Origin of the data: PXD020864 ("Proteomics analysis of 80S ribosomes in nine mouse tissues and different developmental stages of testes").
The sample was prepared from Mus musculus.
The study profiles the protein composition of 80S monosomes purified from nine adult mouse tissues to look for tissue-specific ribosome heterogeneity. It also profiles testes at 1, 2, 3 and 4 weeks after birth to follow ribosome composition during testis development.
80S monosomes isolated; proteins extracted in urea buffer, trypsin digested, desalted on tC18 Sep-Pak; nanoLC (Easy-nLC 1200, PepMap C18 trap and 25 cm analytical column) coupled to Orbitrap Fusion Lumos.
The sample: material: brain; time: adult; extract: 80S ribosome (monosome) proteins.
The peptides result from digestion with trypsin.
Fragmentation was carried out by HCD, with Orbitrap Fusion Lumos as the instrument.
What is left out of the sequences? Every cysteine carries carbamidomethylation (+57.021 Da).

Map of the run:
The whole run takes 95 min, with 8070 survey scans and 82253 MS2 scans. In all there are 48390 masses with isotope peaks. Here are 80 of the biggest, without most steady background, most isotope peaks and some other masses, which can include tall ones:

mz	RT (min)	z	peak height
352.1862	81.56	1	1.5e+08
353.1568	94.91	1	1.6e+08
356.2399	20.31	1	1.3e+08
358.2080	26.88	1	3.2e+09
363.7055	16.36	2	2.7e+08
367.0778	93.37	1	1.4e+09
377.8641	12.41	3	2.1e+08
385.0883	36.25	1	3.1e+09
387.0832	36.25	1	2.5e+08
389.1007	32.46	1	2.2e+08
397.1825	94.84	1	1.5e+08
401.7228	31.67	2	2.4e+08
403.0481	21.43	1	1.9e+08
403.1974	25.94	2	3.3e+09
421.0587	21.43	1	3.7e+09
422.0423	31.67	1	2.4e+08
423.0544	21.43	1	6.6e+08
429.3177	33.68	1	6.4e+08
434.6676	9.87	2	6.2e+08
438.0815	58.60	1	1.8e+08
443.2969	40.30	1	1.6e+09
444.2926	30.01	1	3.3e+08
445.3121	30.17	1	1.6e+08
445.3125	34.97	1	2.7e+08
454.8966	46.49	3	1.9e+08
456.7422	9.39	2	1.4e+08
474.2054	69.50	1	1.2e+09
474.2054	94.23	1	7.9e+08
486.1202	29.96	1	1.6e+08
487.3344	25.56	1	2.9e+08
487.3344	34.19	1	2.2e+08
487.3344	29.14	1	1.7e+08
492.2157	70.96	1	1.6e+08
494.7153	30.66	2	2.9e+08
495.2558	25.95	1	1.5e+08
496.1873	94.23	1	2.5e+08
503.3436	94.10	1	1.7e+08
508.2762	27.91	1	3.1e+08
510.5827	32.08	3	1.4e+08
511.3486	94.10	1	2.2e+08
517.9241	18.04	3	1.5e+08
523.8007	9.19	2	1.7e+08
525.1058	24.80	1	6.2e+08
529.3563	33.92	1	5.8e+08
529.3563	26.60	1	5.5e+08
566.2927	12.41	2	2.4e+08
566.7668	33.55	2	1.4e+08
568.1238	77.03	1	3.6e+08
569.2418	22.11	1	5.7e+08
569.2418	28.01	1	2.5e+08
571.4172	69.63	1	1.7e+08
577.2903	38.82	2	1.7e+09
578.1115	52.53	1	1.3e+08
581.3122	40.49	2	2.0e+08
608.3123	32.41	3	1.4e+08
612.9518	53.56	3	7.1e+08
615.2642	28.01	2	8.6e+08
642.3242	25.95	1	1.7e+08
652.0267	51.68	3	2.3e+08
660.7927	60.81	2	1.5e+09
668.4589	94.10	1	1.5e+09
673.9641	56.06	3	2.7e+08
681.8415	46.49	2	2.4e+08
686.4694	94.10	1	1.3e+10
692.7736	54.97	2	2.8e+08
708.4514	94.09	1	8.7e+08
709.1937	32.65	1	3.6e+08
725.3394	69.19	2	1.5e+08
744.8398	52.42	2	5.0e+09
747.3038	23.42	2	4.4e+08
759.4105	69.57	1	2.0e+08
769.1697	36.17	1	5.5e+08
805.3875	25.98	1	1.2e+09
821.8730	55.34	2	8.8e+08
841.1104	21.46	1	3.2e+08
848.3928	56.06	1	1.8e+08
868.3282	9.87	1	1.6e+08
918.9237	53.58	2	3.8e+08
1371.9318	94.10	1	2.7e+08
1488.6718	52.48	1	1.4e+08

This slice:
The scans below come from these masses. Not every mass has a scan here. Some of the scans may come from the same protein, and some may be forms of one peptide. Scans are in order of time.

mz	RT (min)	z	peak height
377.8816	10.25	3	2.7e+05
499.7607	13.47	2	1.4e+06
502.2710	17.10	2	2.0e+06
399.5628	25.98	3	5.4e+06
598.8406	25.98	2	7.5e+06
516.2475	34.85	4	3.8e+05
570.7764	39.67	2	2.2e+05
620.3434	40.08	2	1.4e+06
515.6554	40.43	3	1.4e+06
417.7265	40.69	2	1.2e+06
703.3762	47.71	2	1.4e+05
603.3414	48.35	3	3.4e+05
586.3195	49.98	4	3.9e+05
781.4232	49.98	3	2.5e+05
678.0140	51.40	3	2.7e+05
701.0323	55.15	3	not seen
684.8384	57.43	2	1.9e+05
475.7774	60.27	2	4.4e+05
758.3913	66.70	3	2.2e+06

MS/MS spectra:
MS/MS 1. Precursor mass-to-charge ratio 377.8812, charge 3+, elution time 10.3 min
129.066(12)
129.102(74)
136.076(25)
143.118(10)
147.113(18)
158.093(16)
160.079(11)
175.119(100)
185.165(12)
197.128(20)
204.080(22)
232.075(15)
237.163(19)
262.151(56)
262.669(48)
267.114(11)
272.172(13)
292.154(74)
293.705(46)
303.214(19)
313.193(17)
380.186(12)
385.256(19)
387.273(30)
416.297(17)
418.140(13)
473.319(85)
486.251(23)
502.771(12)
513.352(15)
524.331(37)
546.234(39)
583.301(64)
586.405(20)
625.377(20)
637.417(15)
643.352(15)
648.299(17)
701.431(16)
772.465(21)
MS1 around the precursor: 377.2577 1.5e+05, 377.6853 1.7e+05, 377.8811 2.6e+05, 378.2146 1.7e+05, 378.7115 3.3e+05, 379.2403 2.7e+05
Putative IDs:
1) KCAADLGLKR (prob. 99%)
Peaks accounted for: 175.119 -> y1; 303.214 -> y2; 416.297 -> y3; 473.319 -> y4; 237.163 -> y4^2; 586.405 -> y5; 293.705 -> y5^2; 701.431 -> y6; 772.465 -> y7; 546.234 -> b5; 158.093 -> y1-17; 418.140 -> internal-CAAD

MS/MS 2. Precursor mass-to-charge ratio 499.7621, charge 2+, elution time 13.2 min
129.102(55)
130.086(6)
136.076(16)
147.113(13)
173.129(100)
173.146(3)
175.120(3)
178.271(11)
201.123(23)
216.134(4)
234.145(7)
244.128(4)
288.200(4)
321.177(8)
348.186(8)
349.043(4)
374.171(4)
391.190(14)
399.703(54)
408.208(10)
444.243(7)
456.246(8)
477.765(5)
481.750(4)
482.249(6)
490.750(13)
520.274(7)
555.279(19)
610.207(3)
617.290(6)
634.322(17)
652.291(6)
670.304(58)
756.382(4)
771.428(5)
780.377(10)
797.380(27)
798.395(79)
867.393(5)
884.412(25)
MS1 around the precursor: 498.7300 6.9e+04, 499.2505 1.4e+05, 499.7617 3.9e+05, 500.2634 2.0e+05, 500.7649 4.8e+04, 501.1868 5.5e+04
Putative IDs:
1) SLKDFSSSK (prob. 99%)
Peaks accounted for: 147.113 -> y1; 234.145 -> y2; 321.177 -> y3; 408.208 -> y4; 555.279 -> y5; 670.304 -> y6; 798.395 -> y7; 399.703 -> y7^2; 456.246 -> y8^2; 201.123 -> b2; 444.243 -> b4; 129.102 -> y1-18; 130.086 -> y1-17; 216.134 -> y2-18; 652.291 -> y6-18; 173.129 -> a2; 490.750 -> precursor-18^2; 244.128 -> internal-KD
Apparently also in the isolation window: LSYNTASNK/2 at m/z 499.25, with 348.186 -> y3; 520.274 -> y5; 797.380 -> y7; 884.412 -> y8

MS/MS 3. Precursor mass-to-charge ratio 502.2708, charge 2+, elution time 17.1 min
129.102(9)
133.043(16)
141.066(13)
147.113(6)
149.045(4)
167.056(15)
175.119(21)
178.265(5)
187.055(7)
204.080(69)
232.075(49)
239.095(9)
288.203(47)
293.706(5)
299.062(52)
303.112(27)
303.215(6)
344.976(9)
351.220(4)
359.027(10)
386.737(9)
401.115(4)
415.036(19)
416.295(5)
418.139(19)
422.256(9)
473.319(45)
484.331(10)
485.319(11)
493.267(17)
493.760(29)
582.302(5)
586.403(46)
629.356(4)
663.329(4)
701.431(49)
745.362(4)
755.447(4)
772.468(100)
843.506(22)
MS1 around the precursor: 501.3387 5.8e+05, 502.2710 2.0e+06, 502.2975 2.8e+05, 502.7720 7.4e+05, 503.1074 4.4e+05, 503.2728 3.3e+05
Compared with scan 1, the neutral mass is about 128.09 Da lighter. Shared peaks include that scan's y1, y2, y3, y4, y5, y5^2, y6 and y7. Moved by the same mass: scan 1's b5 to 418.139 (b4 here).
Putative IDs:
1) CAADLGLKR (prob. 99%)
Peaks accounted for: 175.119 -> y1; 303.215 -> y2; 416.295 -> y3; 473.319 -> y4; 586.403 -> y5; 293.706 -> y5^2; 701.431 -> y6; 351.220 -> y6^2; 772.468 -> y7; 386.737 -> y7^2; 843.506 -> y8; 422.256 -> y8^2; 232.075 -> b2; 303.112 -> b3; 418.139 -> b4; 755.447 -> y7-17; 133.043 -> a1; 204.080 -> a2; 493.267 -> precursor-18^2; 493.760 -> precursor-17^2

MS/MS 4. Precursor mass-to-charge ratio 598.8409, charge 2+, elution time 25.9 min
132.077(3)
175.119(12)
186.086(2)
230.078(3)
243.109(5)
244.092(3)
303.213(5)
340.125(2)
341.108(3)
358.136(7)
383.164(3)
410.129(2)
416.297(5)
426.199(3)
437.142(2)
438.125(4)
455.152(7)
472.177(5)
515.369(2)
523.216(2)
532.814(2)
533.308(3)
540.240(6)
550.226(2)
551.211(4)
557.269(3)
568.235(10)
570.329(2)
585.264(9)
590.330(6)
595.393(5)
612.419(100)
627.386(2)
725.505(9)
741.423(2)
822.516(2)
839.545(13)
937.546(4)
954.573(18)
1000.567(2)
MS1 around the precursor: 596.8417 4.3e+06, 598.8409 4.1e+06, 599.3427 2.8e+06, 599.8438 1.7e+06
Putative IDs:
1) GGQDNIPVLKR (prob. 99%)
Peaks accounted for: 175.119 -> y1; 303.213 -> y2; 416.297 -> y3; 515.369 -> y4; 612.419 -> y5; 725.505 -> y6; 839.545 -> y7; 954.573 -> y8; 570.329 -> y10^2; 243.109 -> b3; 358.136 -> b4; 472.177 -> b5; 585.264 -> b6; 595.393 -> y5-17; 822.516 -> y7-17; 937.546 -> y8-17; 532.814 -> y9-18^2; 533.308 -> y9-17^2; 340.125 -> b4-18; 341.108 -> b4-17; 455.152 -> b5-17; 568.235 -> b6-17; 557.269 -> a6; 590.330 -> precursor-17^2; 186.086 -> internal-GQ; 230.078 -> internal-DN; 244.092 -> internal-QD

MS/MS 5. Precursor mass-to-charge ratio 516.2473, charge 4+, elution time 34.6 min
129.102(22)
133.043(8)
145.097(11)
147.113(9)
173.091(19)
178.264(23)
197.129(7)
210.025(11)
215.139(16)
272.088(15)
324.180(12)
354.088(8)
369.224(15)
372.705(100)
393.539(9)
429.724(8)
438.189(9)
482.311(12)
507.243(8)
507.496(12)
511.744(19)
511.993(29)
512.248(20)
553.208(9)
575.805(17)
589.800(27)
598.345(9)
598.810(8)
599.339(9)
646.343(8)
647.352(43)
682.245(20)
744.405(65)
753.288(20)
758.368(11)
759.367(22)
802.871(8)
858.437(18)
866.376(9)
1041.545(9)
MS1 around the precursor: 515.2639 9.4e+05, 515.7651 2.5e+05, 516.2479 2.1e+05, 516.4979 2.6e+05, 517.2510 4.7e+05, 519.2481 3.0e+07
Putative IDs:
1) ELSKYSTHLHLAEDCMK (prob. 90%)
Peaks accounted for: 147.113 -> y1; 438.189 -> y3; 553.208 -> y4; 682.245 -> y5; 753.288 -> y6; 866.376 -> y7; 802.871 -> y13^2; 598.810 -> b10^2; 129.102 -> y1-18; 1041.545 -> b9-18; 589.800 -> b10-18^2; 646.343 -> b11-18^2; 215.139 -> a2; 511.744 -> precursor-18^4; 511.993 -> precursor-17^4; 133.043 -> immonium C(cam); 512.248 -> precursor-17^4+i

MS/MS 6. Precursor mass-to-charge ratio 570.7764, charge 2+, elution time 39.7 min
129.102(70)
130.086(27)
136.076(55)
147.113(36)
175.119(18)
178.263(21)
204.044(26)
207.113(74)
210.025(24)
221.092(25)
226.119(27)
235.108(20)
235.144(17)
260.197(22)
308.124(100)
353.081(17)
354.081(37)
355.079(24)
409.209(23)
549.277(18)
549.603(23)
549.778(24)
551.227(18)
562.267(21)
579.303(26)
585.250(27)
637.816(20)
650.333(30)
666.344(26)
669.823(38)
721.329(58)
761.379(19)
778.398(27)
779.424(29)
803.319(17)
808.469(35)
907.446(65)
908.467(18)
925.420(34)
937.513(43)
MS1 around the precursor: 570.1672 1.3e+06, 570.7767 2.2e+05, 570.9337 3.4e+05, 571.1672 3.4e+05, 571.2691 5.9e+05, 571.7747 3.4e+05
Putative IDs: no peptide assigned

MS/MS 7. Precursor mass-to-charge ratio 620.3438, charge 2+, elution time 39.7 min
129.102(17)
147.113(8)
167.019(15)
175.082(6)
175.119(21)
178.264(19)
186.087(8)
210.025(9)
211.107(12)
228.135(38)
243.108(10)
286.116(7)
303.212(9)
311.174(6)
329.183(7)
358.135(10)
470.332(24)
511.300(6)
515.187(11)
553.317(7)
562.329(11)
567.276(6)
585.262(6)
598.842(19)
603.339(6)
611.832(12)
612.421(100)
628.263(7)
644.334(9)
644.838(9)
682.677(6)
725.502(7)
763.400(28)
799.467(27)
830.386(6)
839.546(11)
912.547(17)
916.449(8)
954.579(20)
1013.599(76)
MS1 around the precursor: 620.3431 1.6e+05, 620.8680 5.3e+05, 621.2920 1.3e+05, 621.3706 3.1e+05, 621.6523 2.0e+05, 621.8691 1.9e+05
Compared with scan 4, this peptide measures about 43.01 Da heavier. Recurring here: scan 4's y1, y2, y5, y6, y7 and y8. Shifted by that mass: scan 4's b3 to 286.116, b5 to 515.187, b6 to 628.263.
Putative IDs:
1) [Carbamyl]-GGQDNIPVLKR (prob. 80%)
Peaks accounted for: 175.119 -> y1; 303.212 -> y2; 612.421 -> y5; 725.502 -> y6; 839.546 -> y7; 954.579 -> y8; 286.116 -> b3; 515.187 -> b5; 628.263 -> b6; 611.832 -> precursor-17^2; 358.135 -> internal-QDN

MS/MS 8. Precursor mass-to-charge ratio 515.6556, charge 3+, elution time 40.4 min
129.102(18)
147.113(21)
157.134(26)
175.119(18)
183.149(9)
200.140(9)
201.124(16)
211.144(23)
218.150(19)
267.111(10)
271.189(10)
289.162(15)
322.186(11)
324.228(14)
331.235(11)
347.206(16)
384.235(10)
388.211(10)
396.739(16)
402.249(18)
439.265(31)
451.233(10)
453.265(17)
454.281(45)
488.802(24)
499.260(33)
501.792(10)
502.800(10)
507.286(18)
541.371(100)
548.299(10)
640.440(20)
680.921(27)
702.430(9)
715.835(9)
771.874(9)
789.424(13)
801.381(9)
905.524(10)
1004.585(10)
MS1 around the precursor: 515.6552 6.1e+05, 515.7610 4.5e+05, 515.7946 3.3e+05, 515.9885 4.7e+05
Putative IDs:
1) ALHEKVNIVPLIAK (prob. 99%)
Peaks accounted for: 147.113 -> y1; 218.150 -> y2; 331.235 -> y3; 541.371 -> y5; 271.189 -> y5^2; 640.440 -> y6; 680.921 -> y12^2; 454.281 -> y12^3; 322.186 -> b3; 451.233 -> b4; 905.524 -> b8; 453.265 -> b8^2; 1004.585 -> b9; 502.800 -> b9^2; 129.102 -> y1-18; 200.140 -> y2-18; 201.124 -> y2-17; 388.211 -> b7-17^2; 157.134 -> a2; 183.149 -> internal-PL-28; 211.144 -> internal-PL; 267.111 -> internal-HE; 324.228 -> internal-PLI

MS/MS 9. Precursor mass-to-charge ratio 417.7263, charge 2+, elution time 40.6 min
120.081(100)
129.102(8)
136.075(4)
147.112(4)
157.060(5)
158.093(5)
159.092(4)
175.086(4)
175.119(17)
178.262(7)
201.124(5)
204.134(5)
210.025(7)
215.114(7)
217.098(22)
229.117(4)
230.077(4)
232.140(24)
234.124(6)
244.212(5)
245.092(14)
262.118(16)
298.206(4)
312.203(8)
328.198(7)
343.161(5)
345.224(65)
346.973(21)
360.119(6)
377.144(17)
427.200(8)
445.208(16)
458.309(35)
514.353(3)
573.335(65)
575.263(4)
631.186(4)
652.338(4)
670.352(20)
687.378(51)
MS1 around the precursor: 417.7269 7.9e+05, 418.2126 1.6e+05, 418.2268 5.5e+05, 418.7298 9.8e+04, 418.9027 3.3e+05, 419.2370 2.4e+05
Putative IDs:
1) FNDILGR (prob. 99%)
Peaks accounted for: 175.119 -> y1; 232.140 -> y2; 345.224 -> y3; 458.309 -> y4; 573.335 -> y5; 687.378 -> y6; 262.118 -> b2; 377.144 -> b3; 158.093 -> y1-17; 215.114 -> y2-17; 328.198 -> y3-17; 670.352 -> y6-17; 245.092 -> b2-17; 360.119 -> b3-17; 234.124 -> a2; 201.124 -> internal-DI-28; 229.117 -> internal-DI; 230.077 -> internal-ND; 343.161 -> internal-NDI; 120.081 -> immonium F

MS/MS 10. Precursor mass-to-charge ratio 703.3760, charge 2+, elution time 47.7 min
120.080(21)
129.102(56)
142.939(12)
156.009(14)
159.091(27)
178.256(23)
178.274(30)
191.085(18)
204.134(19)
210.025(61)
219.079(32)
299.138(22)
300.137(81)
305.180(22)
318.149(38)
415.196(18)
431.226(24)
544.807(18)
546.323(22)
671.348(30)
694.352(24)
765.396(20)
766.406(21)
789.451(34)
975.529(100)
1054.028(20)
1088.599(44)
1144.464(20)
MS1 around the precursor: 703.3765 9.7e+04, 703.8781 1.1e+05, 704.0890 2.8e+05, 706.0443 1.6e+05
Putative IDs:
1) MSVIWDKAVATGK (prob. 99%)
Peaks accounted for: 204.134 -> y2; 305.180 -> y3; 546.323 -> y6; 789.451 -> y8; 975.529 -> y9; 1088.599 -> y10; 544.807 -> y10^2; 219.079 -> b2; 318.149 -> b3; 431.226 -> b4; 129.102 -> y1-18; 300.137 -> b3-18; 191.085 -> a2; 415.196 -> internal-IWD; 159.091 -> immonium W

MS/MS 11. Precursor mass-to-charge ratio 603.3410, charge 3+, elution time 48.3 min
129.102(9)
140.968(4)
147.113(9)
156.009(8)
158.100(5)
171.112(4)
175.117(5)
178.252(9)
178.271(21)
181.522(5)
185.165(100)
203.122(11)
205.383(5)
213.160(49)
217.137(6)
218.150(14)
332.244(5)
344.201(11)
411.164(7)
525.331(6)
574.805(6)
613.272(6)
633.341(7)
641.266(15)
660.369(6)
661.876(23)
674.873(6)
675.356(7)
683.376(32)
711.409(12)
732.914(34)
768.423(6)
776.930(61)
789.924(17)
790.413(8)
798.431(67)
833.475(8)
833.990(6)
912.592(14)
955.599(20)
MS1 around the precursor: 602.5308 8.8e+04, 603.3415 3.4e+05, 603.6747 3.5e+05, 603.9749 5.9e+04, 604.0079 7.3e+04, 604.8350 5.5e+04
Putative IDs: unknown

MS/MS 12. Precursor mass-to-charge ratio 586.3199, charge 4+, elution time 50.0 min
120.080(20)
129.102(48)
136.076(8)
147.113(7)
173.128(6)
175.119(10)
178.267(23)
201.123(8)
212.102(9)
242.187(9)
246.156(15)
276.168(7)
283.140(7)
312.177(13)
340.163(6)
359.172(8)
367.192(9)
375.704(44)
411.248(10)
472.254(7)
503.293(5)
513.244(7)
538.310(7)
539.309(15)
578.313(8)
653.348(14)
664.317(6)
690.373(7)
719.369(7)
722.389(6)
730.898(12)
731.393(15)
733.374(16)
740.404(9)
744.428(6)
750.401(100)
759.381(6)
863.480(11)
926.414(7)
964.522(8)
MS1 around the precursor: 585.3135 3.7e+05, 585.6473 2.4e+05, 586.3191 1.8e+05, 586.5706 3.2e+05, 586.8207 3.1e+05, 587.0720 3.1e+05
Putative IDs:
1) LKDIDKQYVGFATLPNQVHR (prob. 90%)
Peaks accounted for: 175.119 -> y1; 312.177 -> y2; 411.248 -> y3; 539.309 -> y4; 653.348 -> y5; 750.401 -> y6; 375.704 -> y6^2; 863.480 -> y7; 964.522 -> y8; 242.187 -> b2; 740.404 -> b13^2; 733.374 -> y6-17; 367.192 -> y6-17^2; 731.393 -> b13-18^2; 212.102 -> internal-PN; 340.163 -> internal-PNQ; 120.080 -> immonium F; 136.076 -> immonium Y

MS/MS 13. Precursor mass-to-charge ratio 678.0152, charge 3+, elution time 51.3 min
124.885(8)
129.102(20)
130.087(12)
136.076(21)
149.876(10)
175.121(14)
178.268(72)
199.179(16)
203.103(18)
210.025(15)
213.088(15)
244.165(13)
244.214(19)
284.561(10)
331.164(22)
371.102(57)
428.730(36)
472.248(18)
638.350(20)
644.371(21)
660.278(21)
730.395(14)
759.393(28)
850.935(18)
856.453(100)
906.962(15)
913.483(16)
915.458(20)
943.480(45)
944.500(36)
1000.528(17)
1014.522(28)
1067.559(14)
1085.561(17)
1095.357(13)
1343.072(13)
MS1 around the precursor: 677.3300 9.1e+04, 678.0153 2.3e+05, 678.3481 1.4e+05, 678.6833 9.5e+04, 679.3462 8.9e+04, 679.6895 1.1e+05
Putative IDs:
1) EGDKIIYQAASPDEGALVR (prob. 90%)
Peaks accounted for: 175.121 -> y1; 644.371 -> y6; 759.393 -> y7; 856.453 -> y8; 428.730 -> y8^2; 943.480 -> y9; 472.248 -> y9^2; 1014.522 -> y10; 1085.561 -> y11; 1067.559 -> y11-18; 638.350 -> b6-18; 1000.528 -> b9-18; 213.088 -> internal-PD; 136.076 -> immonium Y

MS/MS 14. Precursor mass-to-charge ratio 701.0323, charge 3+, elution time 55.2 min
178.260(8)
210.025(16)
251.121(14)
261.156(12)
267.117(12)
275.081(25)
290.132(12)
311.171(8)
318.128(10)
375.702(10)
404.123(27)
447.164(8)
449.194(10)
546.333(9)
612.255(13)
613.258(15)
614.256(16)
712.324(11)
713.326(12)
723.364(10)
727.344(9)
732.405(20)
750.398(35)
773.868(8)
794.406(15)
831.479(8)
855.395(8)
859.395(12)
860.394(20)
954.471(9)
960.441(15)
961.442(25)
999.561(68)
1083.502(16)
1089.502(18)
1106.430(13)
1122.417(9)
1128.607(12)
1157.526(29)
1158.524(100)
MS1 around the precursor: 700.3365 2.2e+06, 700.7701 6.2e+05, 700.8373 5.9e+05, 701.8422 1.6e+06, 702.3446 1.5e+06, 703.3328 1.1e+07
Putative IDs:
1) DIDKQYVGFATLPNQVHR (prob. 60%)
Peaks accounted for: 750.398 -> y6; 375.702 -> y6^2
Apparently also in the isolation window: CNEPAVWSQLAK/2 at m/z 701.84, with 275.081 -> b2; 404.123 -> b3; 732.405 -> y6; 999.561 -> y9; 1128.607 -> y10

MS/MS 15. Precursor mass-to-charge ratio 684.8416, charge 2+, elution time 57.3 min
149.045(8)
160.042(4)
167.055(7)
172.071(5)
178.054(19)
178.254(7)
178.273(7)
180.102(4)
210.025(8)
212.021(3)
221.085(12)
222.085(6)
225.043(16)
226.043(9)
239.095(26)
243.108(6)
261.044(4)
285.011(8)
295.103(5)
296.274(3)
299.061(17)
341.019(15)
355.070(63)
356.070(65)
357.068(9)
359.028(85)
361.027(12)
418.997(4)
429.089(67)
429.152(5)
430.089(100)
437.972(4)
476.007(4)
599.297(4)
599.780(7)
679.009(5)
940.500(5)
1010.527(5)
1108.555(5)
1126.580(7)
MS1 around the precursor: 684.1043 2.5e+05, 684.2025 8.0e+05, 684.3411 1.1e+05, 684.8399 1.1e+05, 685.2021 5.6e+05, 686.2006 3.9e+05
Putative IDs:
1) NGAWEIVHWEK (prob. 90%)
Peaks accounted for: 599.297 -> y4; 940.500 -> y7; 1126.580 -> y8; 172.071 -> b2; 243.108 -> b3; 1108.555 -> y8-18

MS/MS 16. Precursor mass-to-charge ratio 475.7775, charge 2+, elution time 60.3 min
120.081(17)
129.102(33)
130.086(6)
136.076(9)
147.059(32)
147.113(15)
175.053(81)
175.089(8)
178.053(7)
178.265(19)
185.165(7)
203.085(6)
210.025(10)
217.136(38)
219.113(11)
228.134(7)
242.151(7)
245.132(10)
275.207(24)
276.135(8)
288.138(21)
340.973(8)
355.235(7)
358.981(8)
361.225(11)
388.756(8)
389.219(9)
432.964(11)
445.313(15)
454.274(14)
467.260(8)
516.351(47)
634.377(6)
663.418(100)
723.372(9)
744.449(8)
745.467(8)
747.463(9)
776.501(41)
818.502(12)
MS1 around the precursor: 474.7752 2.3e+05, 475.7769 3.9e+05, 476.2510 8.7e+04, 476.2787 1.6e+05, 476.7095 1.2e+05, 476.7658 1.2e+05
Putative IDs:
1) [Carbamyl]-MIFAGIKK (prob. 90%)
Peaks accounted for: 147.113 -> y1; 275.207 -> y2; 445.313 -> y4; 516.351 -> y5; 663.418 -> y6; 776.501 -> y7; 388.756 -> y7^2; 175.053 -> b1; 288.138 -> b2; 129.102 -> y1-18; 130.086 -> y1-17; 147.059 -> a1; 467.260 -> precursor-17^2; 219.113 -> internal-FA; 242.151 -> internal-AGI; 276.135 -> internal-FAG; 389.219 -> internal-IFAG; 120.081 -> immonium F

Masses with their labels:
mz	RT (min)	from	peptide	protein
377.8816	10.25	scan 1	KCAADLGLKR	Hint1
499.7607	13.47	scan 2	SLKDFSSSK	Stxbp1
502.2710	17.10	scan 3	CAADLGLKR	Hint1
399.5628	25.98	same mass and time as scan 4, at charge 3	GGQDNIPVLKR	Atp1a3
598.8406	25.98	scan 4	GGQDNIPVLKR	Atp1a3
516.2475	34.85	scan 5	ELSKYSTHLHLAEDCMK	Stxbp1
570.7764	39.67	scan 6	unassigned	-
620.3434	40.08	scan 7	[Carbamyl]-GGQDNIPVLKR (uncertain)	Atp1a3, if the peptide is right
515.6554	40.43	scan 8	ALHEKVNIVPLIAK	Septin5
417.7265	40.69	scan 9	FNDILGR	Csnk2a1
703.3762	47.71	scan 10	MSVIWDKAVATGK	Dpysl3
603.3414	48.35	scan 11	unassigned	-
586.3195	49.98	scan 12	LKDIDKQYVGFATLPNQVHR	a variant or close relative of Septin5
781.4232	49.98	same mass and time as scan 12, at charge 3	LKDIDKQYVGFATLPNQVHR	a variant or close relative of Septin5
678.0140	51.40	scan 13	EGDKIIYQAASPDEGALVR	Atp8a1
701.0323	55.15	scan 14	DIDKQYVGFATLPNQVHR (uncertain)	Septin5, if the peptide is right
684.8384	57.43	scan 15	NGAWEIVHWEK	Atp8a1
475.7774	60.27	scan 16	[Carbamyl]-MIFAGIKK	Cycs (or a close relative)
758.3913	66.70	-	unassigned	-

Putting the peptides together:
- Scans 1 and 3: 2 peptides of Adenosine 5'-monophosphoramidase HINT1 (Hint1, P70349). These scans cover residues 83-92 of its 126 residues.
- Scans 2 and 5: 2 peptides of Syntaxin-binding protein 1 (Stxbp1, O08599). These scans cover residues 306-314 and 340-356 of its 594 residues.
- Scans 8 and 12: 2 peptides of Septin-5 (Septin5, Q9Z2Q6) or of its close relatives. Scan 14 may belong here too.
- Scans 13 and 15: 2 peptides of Phospholipid-transporting ATPase IA (Atp8a1, P70704). These scans cover residues 140-150 and 495-513 of its 1164 residues.